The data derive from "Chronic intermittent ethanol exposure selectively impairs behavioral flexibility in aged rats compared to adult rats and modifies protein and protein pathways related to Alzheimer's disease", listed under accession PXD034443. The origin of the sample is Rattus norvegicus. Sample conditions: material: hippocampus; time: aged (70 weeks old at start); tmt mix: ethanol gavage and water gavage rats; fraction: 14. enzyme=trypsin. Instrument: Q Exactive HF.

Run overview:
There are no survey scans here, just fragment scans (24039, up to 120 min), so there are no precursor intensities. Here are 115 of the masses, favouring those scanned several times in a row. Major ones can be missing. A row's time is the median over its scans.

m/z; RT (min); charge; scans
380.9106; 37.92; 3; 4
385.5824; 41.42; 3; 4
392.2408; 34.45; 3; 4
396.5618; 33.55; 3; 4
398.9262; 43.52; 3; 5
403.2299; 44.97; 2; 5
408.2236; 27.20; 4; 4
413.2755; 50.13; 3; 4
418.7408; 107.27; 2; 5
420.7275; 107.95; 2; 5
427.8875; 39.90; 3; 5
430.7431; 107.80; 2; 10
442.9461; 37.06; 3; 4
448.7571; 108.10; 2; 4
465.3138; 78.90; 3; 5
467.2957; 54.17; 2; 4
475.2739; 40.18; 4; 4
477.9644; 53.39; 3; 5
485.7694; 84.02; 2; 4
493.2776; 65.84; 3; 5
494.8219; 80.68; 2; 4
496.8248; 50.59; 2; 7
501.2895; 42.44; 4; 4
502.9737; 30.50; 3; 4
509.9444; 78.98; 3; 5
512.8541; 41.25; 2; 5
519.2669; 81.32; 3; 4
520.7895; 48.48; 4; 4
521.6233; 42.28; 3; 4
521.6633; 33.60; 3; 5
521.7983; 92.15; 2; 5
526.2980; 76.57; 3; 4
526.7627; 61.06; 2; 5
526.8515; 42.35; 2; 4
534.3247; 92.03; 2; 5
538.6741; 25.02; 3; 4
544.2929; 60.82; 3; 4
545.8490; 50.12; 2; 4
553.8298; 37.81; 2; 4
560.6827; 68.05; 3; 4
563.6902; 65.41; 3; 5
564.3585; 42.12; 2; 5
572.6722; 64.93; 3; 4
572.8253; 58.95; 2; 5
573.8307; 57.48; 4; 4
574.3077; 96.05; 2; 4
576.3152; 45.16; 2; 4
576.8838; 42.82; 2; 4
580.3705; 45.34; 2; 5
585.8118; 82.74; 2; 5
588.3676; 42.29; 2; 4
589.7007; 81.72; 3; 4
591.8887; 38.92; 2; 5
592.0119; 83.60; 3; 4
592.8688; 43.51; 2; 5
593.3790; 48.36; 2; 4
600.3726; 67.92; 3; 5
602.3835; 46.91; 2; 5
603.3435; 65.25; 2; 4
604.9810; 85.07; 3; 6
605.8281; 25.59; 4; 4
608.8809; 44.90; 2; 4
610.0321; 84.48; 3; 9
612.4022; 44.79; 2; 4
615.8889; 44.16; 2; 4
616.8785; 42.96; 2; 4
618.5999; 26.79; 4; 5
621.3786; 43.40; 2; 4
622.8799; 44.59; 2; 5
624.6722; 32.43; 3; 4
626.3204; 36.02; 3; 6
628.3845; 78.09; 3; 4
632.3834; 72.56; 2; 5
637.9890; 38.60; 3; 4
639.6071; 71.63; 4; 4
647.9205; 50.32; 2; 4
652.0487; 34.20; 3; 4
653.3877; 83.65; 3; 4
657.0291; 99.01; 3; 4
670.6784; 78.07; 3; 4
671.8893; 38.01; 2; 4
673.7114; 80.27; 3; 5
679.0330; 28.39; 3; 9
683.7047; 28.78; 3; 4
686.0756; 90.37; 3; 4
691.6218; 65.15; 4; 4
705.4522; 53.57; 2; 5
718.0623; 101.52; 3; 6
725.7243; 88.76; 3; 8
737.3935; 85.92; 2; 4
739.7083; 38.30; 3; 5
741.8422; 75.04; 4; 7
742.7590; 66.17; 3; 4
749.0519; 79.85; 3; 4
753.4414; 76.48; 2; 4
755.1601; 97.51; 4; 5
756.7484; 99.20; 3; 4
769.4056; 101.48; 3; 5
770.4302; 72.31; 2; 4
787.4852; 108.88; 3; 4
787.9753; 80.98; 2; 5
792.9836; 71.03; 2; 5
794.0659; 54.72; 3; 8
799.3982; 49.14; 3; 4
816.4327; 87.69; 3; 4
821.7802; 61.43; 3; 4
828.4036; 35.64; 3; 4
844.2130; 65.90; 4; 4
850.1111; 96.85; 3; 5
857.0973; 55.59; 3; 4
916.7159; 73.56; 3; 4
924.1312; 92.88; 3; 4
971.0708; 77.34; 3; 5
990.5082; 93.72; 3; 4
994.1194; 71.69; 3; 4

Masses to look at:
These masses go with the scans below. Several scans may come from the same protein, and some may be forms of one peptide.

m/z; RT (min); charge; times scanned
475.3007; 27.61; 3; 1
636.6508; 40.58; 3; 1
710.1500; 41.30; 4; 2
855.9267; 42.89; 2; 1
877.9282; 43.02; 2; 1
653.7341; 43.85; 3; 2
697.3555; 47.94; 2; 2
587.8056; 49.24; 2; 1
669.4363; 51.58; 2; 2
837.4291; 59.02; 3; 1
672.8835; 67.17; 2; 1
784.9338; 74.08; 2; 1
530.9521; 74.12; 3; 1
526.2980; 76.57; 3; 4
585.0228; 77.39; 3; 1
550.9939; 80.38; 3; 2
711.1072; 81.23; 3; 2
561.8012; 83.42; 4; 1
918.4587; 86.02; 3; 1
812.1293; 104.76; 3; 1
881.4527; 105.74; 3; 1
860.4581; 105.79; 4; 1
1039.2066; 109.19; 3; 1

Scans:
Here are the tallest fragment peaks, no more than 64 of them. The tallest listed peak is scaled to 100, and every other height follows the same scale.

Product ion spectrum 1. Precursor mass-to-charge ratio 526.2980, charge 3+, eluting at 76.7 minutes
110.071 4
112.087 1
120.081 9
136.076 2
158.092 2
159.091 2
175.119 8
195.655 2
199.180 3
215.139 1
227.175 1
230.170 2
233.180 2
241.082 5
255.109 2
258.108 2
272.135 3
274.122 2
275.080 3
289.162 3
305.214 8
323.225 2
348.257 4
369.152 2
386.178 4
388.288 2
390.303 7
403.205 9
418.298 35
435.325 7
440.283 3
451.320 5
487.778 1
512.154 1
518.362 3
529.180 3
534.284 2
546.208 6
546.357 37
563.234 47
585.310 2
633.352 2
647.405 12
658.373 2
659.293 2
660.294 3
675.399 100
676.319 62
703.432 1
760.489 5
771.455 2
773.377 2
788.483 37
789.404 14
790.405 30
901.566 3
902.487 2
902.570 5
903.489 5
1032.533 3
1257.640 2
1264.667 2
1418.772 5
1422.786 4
Proposed peptides:
1) (tmtpro)-LQELLLC(cam)NNR (confidence 0.99)
Source protein: Geranylgeranyl transferase type-2 subunit alpha (Rabggta, Q08602)
Matched peaks:
mz,ion
675.399,b3
676.319,y5
563.234,y4
546.357,b2
788.483,b4
418.298,b1
789.404,y6
647.405,a3
403.205,y3
305.214,tag ion
175.119,y1
390.303,a1
546.208,y4-NH3
760.489,a4
386.178,y3-NH3
199.180,LL-CO internal
518.362,a2
272.135,y2-NH3
275.080,C(cam)N internal
901.566,b5
289.162,y2
658.373,b3-NH3
771.455,b4-NH3
274.122,LC(cam) internal
158.092,y1-NH3
902.487,y7
659.293,y5-NH3
258.108,QE internal
112.087,immonium R-NH3
227.175,LL internal

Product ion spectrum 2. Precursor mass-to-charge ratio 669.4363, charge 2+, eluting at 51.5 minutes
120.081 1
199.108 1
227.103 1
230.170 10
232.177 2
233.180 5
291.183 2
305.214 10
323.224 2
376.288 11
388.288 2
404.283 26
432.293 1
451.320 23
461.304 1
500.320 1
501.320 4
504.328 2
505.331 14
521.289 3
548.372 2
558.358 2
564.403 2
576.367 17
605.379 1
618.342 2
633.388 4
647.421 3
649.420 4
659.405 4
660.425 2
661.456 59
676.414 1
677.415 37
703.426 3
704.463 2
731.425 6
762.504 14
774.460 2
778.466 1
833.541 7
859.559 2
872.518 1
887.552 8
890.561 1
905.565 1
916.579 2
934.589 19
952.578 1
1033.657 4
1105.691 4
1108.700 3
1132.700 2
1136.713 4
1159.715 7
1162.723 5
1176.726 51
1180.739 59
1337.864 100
Proposed peptides:
1) (tmtpro)-VTATPLK(tmtpro) (confidence 0.99)
Source protein: Pre-rRNA-processing protein TSR2 homolog (Tsr2, A0A8I5ZLR7)
Matched peaks:
mz,ion
1337.864,precursor
661.456,y3
677.415,b4
404.283,b1
451.320,y1
934.589,y6
576.367,b3
762.504,y4
505.331,b2
376.288,a1
305.214,tag ion
887.552,b6
833.541,y5
659.405,b4-H2O
649.420,a4
548.372,a3
660.425,precursor-H2O++
564.403,y2
558.358,b3-H2O
859.559,a6
916.579,y6-H2O
199.108,TP internal

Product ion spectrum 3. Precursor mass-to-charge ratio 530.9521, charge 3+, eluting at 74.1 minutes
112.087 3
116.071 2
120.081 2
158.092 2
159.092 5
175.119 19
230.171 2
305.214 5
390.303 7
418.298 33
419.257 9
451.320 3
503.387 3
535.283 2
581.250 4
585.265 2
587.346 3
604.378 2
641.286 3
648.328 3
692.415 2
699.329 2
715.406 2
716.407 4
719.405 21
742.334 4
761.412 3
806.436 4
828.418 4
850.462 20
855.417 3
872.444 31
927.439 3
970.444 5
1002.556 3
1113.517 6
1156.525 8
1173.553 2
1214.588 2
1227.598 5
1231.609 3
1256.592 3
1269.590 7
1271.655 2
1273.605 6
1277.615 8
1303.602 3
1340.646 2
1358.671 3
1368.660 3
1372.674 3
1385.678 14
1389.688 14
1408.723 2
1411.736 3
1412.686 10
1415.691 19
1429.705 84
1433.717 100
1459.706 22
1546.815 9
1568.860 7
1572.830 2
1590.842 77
Proposed peptides:
1) (tmtpro)-LWDLTTGTTTR, carrying a sodium ion in place of a proton (+21.982 Da) at an undetermined site (confidence 0.90)
Source protein: Small ribosomal subunit protein RACK1 (Rack1, P63245)
Matched peaks:
mz,ion
1590.842,precursor
418.298,b1
850.462,y8
175.119,y1
1156.525,y10-NH3
390.303,a1
305.214,tag ion
970.444,y9-NH3
159.092,immonium W
112.087,immonium R-NH3
158.092,y1-NH3
1173.553,y10
604.378,b2
535.283,y5

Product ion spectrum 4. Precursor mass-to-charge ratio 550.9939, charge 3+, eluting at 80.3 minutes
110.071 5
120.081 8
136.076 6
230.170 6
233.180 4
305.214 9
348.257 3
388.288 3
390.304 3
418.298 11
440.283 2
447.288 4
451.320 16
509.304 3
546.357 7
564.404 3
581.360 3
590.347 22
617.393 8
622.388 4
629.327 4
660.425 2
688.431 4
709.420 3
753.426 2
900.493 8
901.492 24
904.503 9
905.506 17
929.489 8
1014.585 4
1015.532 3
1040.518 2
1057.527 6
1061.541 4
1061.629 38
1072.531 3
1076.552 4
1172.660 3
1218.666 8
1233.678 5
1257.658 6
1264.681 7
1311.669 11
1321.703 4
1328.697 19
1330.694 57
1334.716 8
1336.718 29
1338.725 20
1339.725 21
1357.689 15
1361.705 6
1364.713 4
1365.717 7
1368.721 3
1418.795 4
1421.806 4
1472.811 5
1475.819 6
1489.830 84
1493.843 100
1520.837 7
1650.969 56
Proposed peptides: not identified

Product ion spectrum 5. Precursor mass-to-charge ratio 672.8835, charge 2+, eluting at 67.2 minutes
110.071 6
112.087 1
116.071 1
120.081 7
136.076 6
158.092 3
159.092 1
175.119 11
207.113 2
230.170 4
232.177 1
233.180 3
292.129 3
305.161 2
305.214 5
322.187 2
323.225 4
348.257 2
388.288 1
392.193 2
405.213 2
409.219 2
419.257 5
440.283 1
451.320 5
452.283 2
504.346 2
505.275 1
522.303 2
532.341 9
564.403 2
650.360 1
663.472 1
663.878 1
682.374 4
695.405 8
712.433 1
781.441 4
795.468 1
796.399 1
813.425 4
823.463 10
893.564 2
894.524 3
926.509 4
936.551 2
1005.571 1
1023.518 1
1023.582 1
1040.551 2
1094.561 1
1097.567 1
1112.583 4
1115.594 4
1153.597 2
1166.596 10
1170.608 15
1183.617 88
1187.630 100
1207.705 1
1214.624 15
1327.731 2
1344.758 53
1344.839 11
Proposed peptides:
1) (tmtpro)-NIYQLSFR (confidence 0.99)
Source protein: High affinity choline transporter 1 (Slc5a7, Q9JMD7)
Matched peaks:
mz,ion
1344.758,precursor
175.119,y1
823.463,b4
532.341,b2
695.405,b3
120.081,immonium F
136.076,immonium Y
419.257,b1
305.214,tag ion
813.425,y6
926.509,y7
158.092,y1-NH3
305.161,y2-NH3
936.551,b5
392.193,y3-NH3
322.187,y2
504.346,a2
522.303,y4
409.219,y3
505.275,y4-NH3
650.360,y5
1005.571,b6-H2O
112.087,immonium R-NH3
663.878,precursor-H2O++
1023.582,b6
795.468,a4
796.399,y6-NH3

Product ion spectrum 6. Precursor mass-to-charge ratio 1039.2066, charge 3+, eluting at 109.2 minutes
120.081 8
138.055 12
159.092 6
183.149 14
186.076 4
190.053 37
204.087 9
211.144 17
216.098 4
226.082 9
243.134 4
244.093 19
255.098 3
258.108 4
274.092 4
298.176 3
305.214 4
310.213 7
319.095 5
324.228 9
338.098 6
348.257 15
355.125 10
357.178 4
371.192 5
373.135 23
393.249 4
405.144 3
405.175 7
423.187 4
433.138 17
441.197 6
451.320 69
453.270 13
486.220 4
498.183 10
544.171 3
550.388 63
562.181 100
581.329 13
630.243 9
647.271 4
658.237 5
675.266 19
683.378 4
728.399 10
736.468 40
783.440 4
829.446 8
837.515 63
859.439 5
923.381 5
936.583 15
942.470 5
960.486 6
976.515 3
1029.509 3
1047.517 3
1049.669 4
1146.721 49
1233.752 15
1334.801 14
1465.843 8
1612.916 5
Proposed peptides:
1) (ac)-M(ox)ENEIFTPLLEQFMTSPLVTWVK(tmtpro) (confidence 0.99)
Source protein: Coiled coil domain containing 88A (Ccdc88a, A0ABK0LW68)
Matched peaks:
mz,ion
562.181,b4
451.320,y1
837.515,y4
550.388,y2
1146.721,y7
736.468,y3
190.053,b1
373.135,ENE internal
244.093,EN internal
675.266,b5
433.138,b3
211.144,PL internal
1233.752,y8
936.583,y5
1334.801,y9
183.149,PL-CO internal
453.270,PLLE internal
581.329,PLLEQ internal
355.125,ENE-H2O internal
728.399,PLLEQF internal
498.183,b4-CH4SO
324.228,PLL internal
226.082,EN-H2O internal
120.081,immonium F
1465.843,y10
310.213,PLV internal
405.175,EQF internal
159.092,immonium W
371.192,LEQ internal
1612.916,y11
319.095,b2
658.237,b5-NH3
923.381,b7
357.178,NEI internal
1049.669,y6
486.220,ENEI internal
216.098,EN-CO internal
305.214,tag ion
258.108,EQ internal
647.271,a5
243.134,EI internal
544.171,b4-H2O
255.098,b2-CH4SO
405.144,a3
298.176,SPL internal

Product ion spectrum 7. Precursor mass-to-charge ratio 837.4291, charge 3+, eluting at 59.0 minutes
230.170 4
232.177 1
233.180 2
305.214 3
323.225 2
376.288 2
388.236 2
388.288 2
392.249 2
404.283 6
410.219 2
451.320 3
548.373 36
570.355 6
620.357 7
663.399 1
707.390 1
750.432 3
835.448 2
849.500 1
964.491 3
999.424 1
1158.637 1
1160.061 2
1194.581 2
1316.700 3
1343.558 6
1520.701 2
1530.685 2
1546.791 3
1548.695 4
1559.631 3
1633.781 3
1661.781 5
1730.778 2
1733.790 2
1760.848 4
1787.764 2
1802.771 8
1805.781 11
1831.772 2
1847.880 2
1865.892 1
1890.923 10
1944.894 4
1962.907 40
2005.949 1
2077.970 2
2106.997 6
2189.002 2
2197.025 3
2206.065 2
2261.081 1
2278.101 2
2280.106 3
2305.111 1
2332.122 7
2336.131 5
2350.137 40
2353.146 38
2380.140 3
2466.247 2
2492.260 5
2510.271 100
Proposed peptides: unknown

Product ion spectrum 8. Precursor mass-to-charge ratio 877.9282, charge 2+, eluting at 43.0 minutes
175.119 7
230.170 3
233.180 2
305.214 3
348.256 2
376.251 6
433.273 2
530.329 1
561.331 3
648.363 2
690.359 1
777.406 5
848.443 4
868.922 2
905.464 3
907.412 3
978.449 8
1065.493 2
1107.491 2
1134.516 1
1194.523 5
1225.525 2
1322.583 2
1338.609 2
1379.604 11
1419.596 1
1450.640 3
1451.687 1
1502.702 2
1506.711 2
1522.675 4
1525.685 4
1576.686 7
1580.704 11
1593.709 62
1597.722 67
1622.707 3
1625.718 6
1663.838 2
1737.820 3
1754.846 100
Proposed peptides:
1) (tmtpro)-AGQSEAGC(cam)C(cam)LLER (confidence 0.99)
Source protein: Kelch-like family member 26 (Klhl26, A0ABK0LIM8)
Matched peaks:
mz,ion
1754.846,precursor
1379.604,y12
978.449,y8
175.119,y1
376.251,b1
1194.523,y10
777.406,b5
848.443,b6
905.464,b7
907.412,y7
561.331,b3
305.214,tag ion
1225.525,b9
348.256,a1
1107.491,y9
868.922,precursor-H2O++
1338.609,b10
1322.583,y11
1065.493,b8
433.273,b2
648.363,b4
1451.687,b11
690.359,y5
530.329,y4

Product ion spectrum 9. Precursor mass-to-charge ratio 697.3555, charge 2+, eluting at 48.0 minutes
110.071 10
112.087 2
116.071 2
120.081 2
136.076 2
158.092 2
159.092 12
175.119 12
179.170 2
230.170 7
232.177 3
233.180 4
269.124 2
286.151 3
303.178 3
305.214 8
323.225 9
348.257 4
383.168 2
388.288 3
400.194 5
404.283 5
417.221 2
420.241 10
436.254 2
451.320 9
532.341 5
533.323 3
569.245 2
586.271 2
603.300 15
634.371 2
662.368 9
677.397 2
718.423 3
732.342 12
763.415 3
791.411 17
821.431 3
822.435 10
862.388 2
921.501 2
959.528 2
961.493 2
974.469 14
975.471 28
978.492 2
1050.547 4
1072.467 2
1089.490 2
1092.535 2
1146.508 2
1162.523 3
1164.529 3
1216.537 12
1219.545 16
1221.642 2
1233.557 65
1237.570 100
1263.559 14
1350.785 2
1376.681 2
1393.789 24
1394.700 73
Proposed peptides:
1) (tmtpro)-DLEEWNQR (confidence 0.99)
Source protein: Clathrin light chain B (Cltb, P08082)
Matched peaks:
mz,ion
791.411,b4
603.300,y4
974.469,y7
732.342,y5
175.119,y1
159.092,immonium W
420.241,b1
662.368,b3
305.214,tag ion
400.194,y3-NH3
533.323,b2
763.415,a4
286.151,y2-NH3
303.178,y2
158.092,y1-NH3
586.271,y4-NH3
112.087,immonium R-NH3
634.371,a3
417.221,y3

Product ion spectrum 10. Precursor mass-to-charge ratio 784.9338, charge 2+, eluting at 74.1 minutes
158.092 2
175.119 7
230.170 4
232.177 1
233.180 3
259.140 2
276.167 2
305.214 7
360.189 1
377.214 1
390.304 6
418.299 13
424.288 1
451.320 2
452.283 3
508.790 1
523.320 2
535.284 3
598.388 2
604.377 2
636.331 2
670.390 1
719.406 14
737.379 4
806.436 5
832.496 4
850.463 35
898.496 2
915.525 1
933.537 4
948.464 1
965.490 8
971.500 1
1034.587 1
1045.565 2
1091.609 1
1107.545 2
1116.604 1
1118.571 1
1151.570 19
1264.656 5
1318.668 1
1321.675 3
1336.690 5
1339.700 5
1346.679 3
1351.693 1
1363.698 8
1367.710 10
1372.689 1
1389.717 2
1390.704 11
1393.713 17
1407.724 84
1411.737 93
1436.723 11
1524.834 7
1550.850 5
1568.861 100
Relative to scan 3, this peptide measures about 21.98 Da lighter. Shared peaks include scan 3's b1, b2, y1, y5 and y8. Shifted by that mass: that scan's y10 to 1151.570.
Proposed peptides:
1) (tmtpro)-LWDLTTGTTTR (confidence 0.99)
Source protein: Small ribosomal subunit protein RACK1 (Rack1, P63245)
Matched peaks:
mz,ion
1568.861,precursor
850.463,y8
1151.570,y10
719.406,b3
418.299,b1
965.490,y9
175.119,y1
305.214,tag ion
390.304,a1
933.537,b5
737.379,y7
832.496,b4
535.284,y5
604.377,b2
636.331,y6
259.140,y2-NH3
276.167,y2
158.092,y1-NH3
1091.609,b7
1034.587,b6
360.189,y3-NH3
948.464,y9-NH3
377.214,y3
915.525,b5-H2O

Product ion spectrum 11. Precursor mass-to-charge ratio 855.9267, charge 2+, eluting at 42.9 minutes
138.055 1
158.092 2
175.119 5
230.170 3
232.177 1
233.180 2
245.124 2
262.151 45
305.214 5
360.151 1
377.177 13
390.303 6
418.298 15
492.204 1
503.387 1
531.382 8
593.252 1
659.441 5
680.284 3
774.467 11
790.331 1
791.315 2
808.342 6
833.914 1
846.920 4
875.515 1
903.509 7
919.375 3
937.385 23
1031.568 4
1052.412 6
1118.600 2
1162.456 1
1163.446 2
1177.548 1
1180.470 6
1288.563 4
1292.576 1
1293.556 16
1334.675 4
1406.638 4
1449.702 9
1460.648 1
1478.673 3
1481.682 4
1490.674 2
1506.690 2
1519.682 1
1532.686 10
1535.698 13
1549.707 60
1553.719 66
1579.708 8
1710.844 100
Proposed peptides:
1) (tmtpro)-LLQDEQSTDDSR (confidence 0.99)
Source protein: Coiled coil domain containing 88A (Ccdc88a, A0ABK0LW68)
Matched peaks:
mz,ion
1710.844,precursor
262.151,y2
937.385,y8
1293.556,y11
418.298,b1
377.177,y3
774.467,b4
1449.702,b10
531.382,b2
903.509,b5
1180.470,y10
808.342,y7
390.303,a1
1052.412,y9
305.214,tag ion
659.441,b3
175.119,y1
1031.568,b6
846.920,precursor-H2O++
1334.675,b9
680.284,y6
919.375,y8-H2O
245.124,y2-NH3
1163.446,y10-NH3
158.092,y1-NH3
1118.600,b7
791.315,y7-NH3
492.204,y4
593.252,y5
1162.456,y10-H2O
875.515,a5
360.151,y3-NH3
790.331,y7-H2O
503.387,a2

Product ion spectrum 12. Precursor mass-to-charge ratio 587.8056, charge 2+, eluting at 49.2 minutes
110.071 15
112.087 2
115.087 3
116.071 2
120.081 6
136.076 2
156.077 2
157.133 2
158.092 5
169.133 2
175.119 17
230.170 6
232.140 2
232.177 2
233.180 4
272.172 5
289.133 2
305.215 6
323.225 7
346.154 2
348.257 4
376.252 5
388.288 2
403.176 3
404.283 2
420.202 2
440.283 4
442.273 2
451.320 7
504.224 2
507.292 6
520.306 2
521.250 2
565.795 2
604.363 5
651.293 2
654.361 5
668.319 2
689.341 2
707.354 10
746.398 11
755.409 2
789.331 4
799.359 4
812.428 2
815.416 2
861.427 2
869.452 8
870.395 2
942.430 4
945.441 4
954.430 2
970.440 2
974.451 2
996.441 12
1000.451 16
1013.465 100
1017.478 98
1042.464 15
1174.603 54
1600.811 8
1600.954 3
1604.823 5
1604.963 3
Proposed peptides:
1) (tmtpro)-AMFTGGMR (confidence 0.99)
Source protein: Kelch-like family member 26 (Klhl26, A0ABK0LIM8)
Matched peaks:
mz,ion
1174.603,precursor
175.119,y1
869.452,b6
305.215,tag ion
120.081,immonium F
507.292,b2
376.252,b1
158.092,y1-NH3
654.361,b3
348.257,a1
799.359,y7
403.176,y4-NH3
755.409,b4
812.428,b5
668.319,y6
112.087,immonium R-NH3
651.293,y6-NH3
420.202,y4
504.224,y5-NH3
289.133,y2-NH3
521.250,y5
346.154,y3-NH3

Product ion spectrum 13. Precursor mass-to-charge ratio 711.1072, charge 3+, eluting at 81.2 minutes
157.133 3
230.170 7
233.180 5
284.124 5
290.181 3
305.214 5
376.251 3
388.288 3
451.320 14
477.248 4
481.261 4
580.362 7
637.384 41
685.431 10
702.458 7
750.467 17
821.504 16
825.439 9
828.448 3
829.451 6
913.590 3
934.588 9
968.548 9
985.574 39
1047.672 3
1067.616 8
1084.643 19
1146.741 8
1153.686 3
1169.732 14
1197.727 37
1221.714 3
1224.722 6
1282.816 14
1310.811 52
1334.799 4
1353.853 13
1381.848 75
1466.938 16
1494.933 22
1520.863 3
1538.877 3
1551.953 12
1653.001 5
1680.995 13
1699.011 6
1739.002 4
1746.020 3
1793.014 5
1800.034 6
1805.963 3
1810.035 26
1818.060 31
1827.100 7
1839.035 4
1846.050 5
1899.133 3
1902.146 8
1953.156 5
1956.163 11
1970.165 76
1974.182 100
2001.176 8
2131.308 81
Proposed peptides:
1) (tmtpro)-AGLRPADVILAIGEK(tmtpro) (confidence 0.99)
Source protein: Serine protease HTRA2, mitochondrial (Htra2, F7FLZ6)
Matched peaks:
mz,ion
2131.308,precursor
1381.848,b11
1310.811,b10
637.384,y3
985.574,b7
1197.727,b9
1494.933,b12
1084.643,b8
750.467,y4
821.504,y5
1466.938,a12
1282.816,a10
1169.732,a9
451.320,y1
1353.853,a11
1680.995,b14
1551.953,b13
685.431,b4-NH3
968.548,b7-NH3
934.588,y6
1146.741,y8
1067.616,b8-NH3
580.362,y2
702.458,b4
305.214,tag ion
284.124,PAD internal
1653.001,a14
1047.672,y7
376.251,b1

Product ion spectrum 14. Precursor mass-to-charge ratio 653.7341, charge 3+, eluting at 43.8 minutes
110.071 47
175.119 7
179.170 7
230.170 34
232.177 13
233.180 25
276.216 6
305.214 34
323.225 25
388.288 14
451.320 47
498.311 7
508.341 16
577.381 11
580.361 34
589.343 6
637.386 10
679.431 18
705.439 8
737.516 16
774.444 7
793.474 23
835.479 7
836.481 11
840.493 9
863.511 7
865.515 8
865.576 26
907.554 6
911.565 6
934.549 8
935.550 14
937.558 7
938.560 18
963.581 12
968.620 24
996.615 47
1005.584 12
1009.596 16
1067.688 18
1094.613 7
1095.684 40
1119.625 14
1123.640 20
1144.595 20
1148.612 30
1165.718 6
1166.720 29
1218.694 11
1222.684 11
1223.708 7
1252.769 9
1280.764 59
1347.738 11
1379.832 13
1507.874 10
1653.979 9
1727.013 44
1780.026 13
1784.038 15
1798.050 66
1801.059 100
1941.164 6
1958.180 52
Proposed peptides:
1) (tmtpro)-K(tmtpro)QMVANVEK(tmtpro) (confidence 0.99)
Source protein: Isoform 1 of Vesicle transport through interaction with t-SNAREs homolog 1A (Vti1a, Q9JI51-2) (or a close relative)
Matched peaks:
mz,ion
1280.764,b6
451.320,y1
996.615,b3
1095.684,b4
305.214,tag ion
580.361,y2
1166.720,b5
865.576,b2
968.620,a3
793.474,y4
679.431,y3
1067.688,a4
737.516,b1
1379.832,b7
963.581,y6
1222.684,y8
1252.769,a6
1094.613,y7

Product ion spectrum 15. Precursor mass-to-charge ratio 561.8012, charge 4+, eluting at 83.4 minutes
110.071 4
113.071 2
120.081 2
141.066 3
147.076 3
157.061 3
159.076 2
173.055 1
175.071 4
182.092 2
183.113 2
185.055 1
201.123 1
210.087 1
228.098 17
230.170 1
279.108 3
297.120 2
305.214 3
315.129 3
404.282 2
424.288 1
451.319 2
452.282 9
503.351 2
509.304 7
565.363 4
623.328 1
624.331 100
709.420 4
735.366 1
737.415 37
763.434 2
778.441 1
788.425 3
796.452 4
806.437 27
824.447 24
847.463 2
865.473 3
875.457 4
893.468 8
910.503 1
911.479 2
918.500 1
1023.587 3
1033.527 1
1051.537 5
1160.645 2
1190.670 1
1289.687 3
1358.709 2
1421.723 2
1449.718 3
Proposed peptides:
1) (tmtpro)-VVMEFLHEC(cam)MVNK(tmtpro) (confidence 0.90)
Source protein: DBIRD complex subunit ZNF326 (Zfp326, A0ABK0LL74)
Matched peaks:
mz,ion
110.071,immonium H
565.363,y2
1289.687,b8
1449.718,b9
1023.587,b6
305.214,tag ion
120.081,immonium F
1421.723,a9
1160.645,b7
503.351,b2
451.319,y1
763.434,b4
404.282,b1
910.503,b5
778.441,y4-NH3

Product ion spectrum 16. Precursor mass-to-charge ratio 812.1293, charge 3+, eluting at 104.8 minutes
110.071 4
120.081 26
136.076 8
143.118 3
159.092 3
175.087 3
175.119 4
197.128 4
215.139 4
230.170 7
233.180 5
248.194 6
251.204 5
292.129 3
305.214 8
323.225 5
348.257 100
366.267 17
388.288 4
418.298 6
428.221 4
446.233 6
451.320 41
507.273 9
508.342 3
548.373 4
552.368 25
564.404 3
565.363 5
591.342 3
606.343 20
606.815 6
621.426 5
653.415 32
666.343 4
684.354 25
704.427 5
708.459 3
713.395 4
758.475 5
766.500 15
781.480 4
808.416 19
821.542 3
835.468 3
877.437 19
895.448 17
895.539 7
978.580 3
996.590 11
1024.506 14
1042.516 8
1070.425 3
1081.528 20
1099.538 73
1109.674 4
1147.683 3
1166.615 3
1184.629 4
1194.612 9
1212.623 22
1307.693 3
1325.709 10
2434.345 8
Proposed peptides:
1) (tmtpro)-SDVW(ox)SFGILLTELTTK(tmtpro) (confidence 0.90)
Source protein: Proto-oncogene tyrosine-protein kinase Src (Src, Q9WUD9)
Matched peaks:
mz,ion
1099.538,b7
451.320,y1
653.415,y3
120.081,immonium F
552.368,y2
1212.623,b8
606.343,b3
1081.528,b7-H2O
877.437,b5-H2O
808.416,b4
895.448,b5
766.500,y4
1024.506,b6-H2O
996.590,y6
1325.709,b9
507.273,b2
1194.612,b8-H2O
305.214,tag ion
1042.516,b6
895.539,y5
1109.674,y7
215.139,LT internal
1184.629,a8
197.128,LT-H2O internal
978.580,y6-H2O
1307.693,b9-H2O
159.092,immonium W
292.129,SFG internal

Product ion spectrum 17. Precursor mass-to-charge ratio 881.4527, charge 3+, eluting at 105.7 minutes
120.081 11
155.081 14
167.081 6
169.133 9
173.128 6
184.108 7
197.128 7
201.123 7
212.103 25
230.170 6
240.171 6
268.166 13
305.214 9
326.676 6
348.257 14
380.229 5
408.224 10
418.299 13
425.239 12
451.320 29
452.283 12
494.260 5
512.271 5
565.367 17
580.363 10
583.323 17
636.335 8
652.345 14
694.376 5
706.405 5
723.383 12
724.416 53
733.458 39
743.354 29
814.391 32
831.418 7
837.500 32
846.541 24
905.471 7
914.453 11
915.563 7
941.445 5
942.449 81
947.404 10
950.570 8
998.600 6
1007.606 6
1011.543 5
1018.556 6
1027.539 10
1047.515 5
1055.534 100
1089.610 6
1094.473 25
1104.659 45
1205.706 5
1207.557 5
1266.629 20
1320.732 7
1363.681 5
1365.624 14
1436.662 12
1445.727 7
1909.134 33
Proposed peptides:
1) (tmtpro)-LFPALC(cam)TVAGTIFSC(cam)TNYFR (confidence 0.90)
Source protein: Choline/ethanolaminephosphotransferase 1 (Cept1, Q6AXM5)
Matched peaks:
mz,ion
733.458,b4
1094.473,y8
846.541,b5
565.367,b2
1365.624,y11
418.299,b1
1436.662,y12
120.081,immonium F
947.404,y7
305.214,tag ion
1089.610,b7-H2O
1207.557,y9

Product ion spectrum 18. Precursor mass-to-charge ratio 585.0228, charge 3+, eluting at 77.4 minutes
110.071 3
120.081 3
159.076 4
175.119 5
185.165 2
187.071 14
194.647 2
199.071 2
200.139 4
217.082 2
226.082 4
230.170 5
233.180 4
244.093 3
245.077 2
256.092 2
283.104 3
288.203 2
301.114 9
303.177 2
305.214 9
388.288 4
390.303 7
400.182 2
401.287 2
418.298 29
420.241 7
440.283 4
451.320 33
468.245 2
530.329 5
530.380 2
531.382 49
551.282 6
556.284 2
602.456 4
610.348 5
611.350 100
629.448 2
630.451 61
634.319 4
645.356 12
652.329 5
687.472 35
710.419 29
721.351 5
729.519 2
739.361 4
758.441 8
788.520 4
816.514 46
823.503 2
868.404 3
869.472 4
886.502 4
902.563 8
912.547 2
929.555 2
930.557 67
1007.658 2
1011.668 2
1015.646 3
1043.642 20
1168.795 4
Proposed peptides:
1) (tmtpro)-ILVGENLVC(cam)K(tmtpro) (confidence 0.99)
Source protein: Proto-oncogene tyrosine-protein kinase Src (Src, Q9WUD9) (or a close relative)
Matched peaks:
mz,ion
611.350,y2
930.557,b6
630.451,b3
531.382,b2
816.514,b5
687.472,b4
451.320,y1
710.419,y3
418.298,b1
1043.642,b7
187.071,GE internal
305.214,tag ion
301.114,GEN internal
902.563,a6
390.303,a1
226.082,EN-H2O internal
788.520,a5
602.456,a3
159.076,GE-CO internal
283.104,GEN-H2O internal
1015.646,a7
244.093,EN internal
400.182,VGEN internal
823.503,y4
912.547,b6-H2O

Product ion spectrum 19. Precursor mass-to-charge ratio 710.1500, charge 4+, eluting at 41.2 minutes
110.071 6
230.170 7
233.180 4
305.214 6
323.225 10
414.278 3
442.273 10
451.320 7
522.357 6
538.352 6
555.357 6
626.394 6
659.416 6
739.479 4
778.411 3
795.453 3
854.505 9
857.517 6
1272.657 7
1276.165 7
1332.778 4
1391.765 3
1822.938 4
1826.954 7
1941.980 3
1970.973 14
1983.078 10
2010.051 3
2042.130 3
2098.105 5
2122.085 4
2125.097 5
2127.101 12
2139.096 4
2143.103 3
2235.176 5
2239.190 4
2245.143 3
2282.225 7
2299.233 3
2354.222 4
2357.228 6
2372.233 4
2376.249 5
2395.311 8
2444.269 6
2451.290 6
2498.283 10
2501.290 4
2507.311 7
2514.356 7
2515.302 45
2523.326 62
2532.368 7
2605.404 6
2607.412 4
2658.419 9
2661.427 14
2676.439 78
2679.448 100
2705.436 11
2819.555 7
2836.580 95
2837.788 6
Proposed peptides: no reliable match

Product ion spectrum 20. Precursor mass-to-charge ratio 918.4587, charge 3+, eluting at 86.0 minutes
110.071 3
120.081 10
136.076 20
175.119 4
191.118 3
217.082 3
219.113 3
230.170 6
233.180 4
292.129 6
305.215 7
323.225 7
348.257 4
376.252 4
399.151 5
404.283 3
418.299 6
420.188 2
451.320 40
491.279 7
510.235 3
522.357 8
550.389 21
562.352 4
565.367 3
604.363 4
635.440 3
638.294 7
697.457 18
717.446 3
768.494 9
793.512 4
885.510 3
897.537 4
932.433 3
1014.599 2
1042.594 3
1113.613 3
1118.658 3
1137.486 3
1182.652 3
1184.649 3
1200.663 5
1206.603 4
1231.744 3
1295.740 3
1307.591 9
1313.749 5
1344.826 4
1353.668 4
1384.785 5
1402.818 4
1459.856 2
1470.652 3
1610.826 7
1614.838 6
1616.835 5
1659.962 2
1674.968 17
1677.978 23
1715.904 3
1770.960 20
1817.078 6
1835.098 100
Proposed peptides:
1) AFYQQPDADTIGYVASEEAFVK(tmtpro) (confidence 0.99)
Source protein: Clathrin light chain B (Cltb, P08082)
Matched peaks:
mz,ion
451.320,y1
550.389,y2
136.076,immonium Y
697.457,y3
120.081,immonium F
768.494,y4
1307.591,b12
305.215,tag ion
638.294,b5
399.151,PDAD internal
897.537,y5
1184.649,y8
1470.652,b13
219.113,b2
1113.613,y7
510.235,b4
1137.486,b10
191.118,a2
420.188,YQQ internal

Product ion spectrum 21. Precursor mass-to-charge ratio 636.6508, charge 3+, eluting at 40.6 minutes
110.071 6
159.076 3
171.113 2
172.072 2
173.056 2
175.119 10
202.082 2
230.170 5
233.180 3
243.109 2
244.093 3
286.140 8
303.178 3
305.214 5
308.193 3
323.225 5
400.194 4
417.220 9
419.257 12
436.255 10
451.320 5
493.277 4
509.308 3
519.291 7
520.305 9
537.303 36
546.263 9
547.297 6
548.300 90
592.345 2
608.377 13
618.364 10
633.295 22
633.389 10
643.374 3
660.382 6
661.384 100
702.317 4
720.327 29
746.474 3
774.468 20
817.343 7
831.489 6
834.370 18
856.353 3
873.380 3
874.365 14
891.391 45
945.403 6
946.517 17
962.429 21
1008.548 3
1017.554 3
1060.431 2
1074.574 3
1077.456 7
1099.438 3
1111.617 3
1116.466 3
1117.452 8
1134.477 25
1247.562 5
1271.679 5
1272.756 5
Proposed peptides:
1) (tmtpro)-NELLGDAGNSSENQR (confidence 0.99)
Source protein: Isoform 1 of Vesicle transport through interaction with t-SNAREs homolog 1A (Vti1a, Q9JI51-2) (or a close relative)
Matched peaks:
mz,ion
661.384,b3
548.300,b2
891.391,y8
720.327,y6
1134.477,y11
633.295,y5
962.429,y9
774.468,b4
834.370,y7
946.517,b6
874.365,y8-NH3
419.257,b1
633.389,a3
175.119,y1
417.220,y3
520.305,a2
546.263,y4
286.140,LGD internal
1117.452,y11-NH3
1077.456,y10
817.343,y7-NH3
945.403,y9-NH3
831.489,b5
305.214,tag ion
1247.562,y12
702.317,y6-H2O
400.194,y3-NH3
303.178,y2
643.374,b3-H2O
1017.554,b7
1116.466,y11-H2O
244.093,EN internal
873.380,y8-H2O
1074.574,b8
746.474,a4
172.072,GN internal
243.109,NQ internal
1060.431,y10-NH3
173.056,GD internal
202.082,NS internal
171.113,LG internal

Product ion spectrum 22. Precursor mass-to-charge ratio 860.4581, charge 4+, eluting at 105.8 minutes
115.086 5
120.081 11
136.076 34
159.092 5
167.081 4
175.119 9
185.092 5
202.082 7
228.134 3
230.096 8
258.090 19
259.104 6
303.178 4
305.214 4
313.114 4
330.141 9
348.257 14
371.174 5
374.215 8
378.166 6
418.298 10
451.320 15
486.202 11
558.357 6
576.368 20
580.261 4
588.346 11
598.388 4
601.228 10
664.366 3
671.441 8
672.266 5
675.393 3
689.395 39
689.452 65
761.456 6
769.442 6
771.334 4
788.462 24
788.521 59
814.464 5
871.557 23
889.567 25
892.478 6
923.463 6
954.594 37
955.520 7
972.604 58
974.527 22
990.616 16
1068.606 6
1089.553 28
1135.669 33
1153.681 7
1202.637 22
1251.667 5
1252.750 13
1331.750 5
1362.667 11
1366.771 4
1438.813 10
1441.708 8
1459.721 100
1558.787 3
Proposed peptides:
1) (tmtpro)-LGTLVTTYVDAINSGAVPC(cam)LDDAVTTLAQR (confidence 0.99)
Source protein: Guanylate binding protein family member 6 (Abcg3, A0A8I6A0D0)
Matched peaks:
mz,ion
1459.721,y13
689.452,b4
788.521,b5
972.604,b7-H2O
689.395,y6
136.076,immonium Y
1135.669,b8-H2O
1089.553,y10
889.567,b6
788.462,y7
871.557,b6-H2O
974.527,y9
1202.637,y11
576.368,b3
258.090,PC(cam) internal
990.616,b7
1252.750,b9
486.202,PC(cam)LD internal
588.346,y5
1362.667,y12
601.228,PC(cam)LDD internal
1438.813,b11
418.298,b1
330.141,NSGA internal
175.119,y1
671.441,b4-H2O
230.096,PC(cam)-CO internal
1441.708,y13-H2O
374.215,y3
202.082,NS internal
1153.681,b8
378.166,YVD internal
558.357,b3-H2O
259.104,NSG internal
672.266,PC(cam)LDDA internal
371.174,PC(cam)L internal
305.214,tag ion
303.178,y2
1558.787,y14
228.134,IN internal

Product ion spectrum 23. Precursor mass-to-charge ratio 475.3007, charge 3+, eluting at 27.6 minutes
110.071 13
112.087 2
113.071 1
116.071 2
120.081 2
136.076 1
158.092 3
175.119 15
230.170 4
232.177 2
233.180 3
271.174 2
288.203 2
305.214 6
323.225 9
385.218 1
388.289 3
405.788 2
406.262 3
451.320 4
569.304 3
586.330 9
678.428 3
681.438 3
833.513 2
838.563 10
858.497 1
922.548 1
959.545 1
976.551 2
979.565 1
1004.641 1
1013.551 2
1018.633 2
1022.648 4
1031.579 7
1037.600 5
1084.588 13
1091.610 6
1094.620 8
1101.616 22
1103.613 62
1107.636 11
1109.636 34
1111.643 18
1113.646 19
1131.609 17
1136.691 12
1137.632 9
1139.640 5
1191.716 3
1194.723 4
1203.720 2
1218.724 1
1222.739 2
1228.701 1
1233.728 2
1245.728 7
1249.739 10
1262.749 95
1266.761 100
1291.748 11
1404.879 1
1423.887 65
Proposed peptides:
1) (tmtpro)-TK(tmtpro)PSNLR (confidence 0.90)
Source protein: TRAF family member-associated NFKB activator (Tank, A0A8I6AIS2)
Matched peaks:
mz,ion
1423.887,precursor
175.119,y1
1136.691,b5
838.563,b2
586.330,y5
305.214,tag ion
1022.648,b4
406.262,b1
569.304,y5-NH3
158.092,y1-NH3
112.087,immonium R-NH3
288.203,y2
1018.633,y6
271.174,y2-NH3
385.218,y3-NH3
1004.641,b4-H2O

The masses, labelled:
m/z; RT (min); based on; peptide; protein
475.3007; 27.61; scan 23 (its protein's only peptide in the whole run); (tmtpro)-TK(tmtpro)PSNLR; Tank (rests on one peptide)
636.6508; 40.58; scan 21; (tmtpro)-NELLGDAGNSSENQR; Vti1a (or a close relative)
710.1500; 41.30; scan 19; unlabelled; -
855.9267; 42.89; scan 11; (tmtpro)-LLQDEQSTDDSR; Ccdc88a
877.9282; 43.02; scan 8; (tmtpro)-AGQSEAGC(cam)C(cam)LLER; Klhl26
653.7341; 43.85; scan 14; (tmtpro)-K(tmtpro)QMVANVEK(tmtpro); Vti1a (or a close relative)
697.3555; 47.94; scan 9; (tmtpro)-DLEEWNQR; Cltb
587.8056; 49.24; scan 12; (tmtpro)-AMFTGGMR; Klhl26
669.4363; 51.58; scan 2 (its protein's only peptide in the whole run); (tmtpro)-VTATPLK(tmtpro); Tsr2 (rests on one peptide)
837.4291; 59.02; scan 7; unlabelled; -
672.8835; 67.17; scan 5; (tmtpro)-NIYQLSFR; Slc5a7
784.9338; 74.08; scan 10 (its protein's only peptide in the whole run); (tmtpro)-LWDLTTGTTTR; Rack1 (rests on one peptide)
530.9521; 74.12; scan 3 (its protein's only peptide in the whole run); (tmtpro)-LWDLTTGTTTR and a sodium ion in place of a proton (+21.982 Da), position not fixed by the fragments; Rack1 (rests on one peptide)
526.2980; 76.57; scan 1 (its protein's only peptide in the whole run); (tmtpro)-LQELLLC(cam)NNR; Rabggta (rests on one peptide)
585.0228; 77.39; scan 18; (tmtpro)-ILVGENLVC(cam)K(tmtpro); Src (or a close relative)
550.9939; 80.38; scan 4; unlabelled; -
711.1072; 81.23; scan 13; (tmtpro)-AGLRPADVILAIGEK(tmtpro); Htra2
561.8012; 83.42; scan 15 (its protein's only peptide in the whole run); (tmtpro)-VVMEFLHEC(cam)MVNK(tmtpro); Zfp326 (rests on one peptide)
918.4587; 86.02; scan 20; AFYQQPDADTIGYVASEEAFVK(tmtpro); Cltb
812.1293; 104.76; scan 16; (tmtpro)-SDVW(ox)SFGILLTELTTK(tmtpro); Src
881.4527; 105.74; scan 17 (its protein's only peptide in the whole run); (tmtpro)-LFPALC(cam)TVAGTIFSC(cam)TNYFR; Cept1 (rests on one peptide)
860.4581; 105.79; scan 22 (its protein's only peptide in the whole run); (tmtpro)-LGTLVTTYVDAINSGAVPC(cam)LDDAVTTLAQR; Abcg3 (rests on one peptide)
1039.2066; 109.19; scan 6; (ac)-M(ox)ENEIFTPLLEQFMTSPLVTWVK(tmtpro); Ccdc88a

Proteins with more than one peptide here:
- Scans 6 and 11: 2 peptides of Coiled coil domain containing 88A (Ccdc88a, A0ABK0LW68). These scans cover residues 1-23 and 942-953 of its 2016 residues.
- Scans 8 and 12: 2 peptides of Kelch-like family member 26 (Klhl26, A0ABK0LIM8). These scans cover residues 116-123 and 573-585 of its 641 residues.
- Scans 9 and 20: 2 peptides of Clathrin light chain B (Cltb, P08082). These scans cover residues 135-142 and 160-181 of its 229 residues.
- Scans 14 and 21: 2 peptides of Isoform 1 of Vesicle transport through interaction with t-SNAREs homolog 1A (Vti1a, Q9JI51-2). These scans cover residues 35-43 and 101-115 of its 217 residues. Each could also come from a close relative.
- Scans 16 and 18: 2 peptides of Proto-oncogene tyrosine-protein kinase Src (Src, Q9WUD9). These scans cover residues 395-404 and 446-461 of its 536 residues. 1 of the peptides could also come from a close relative.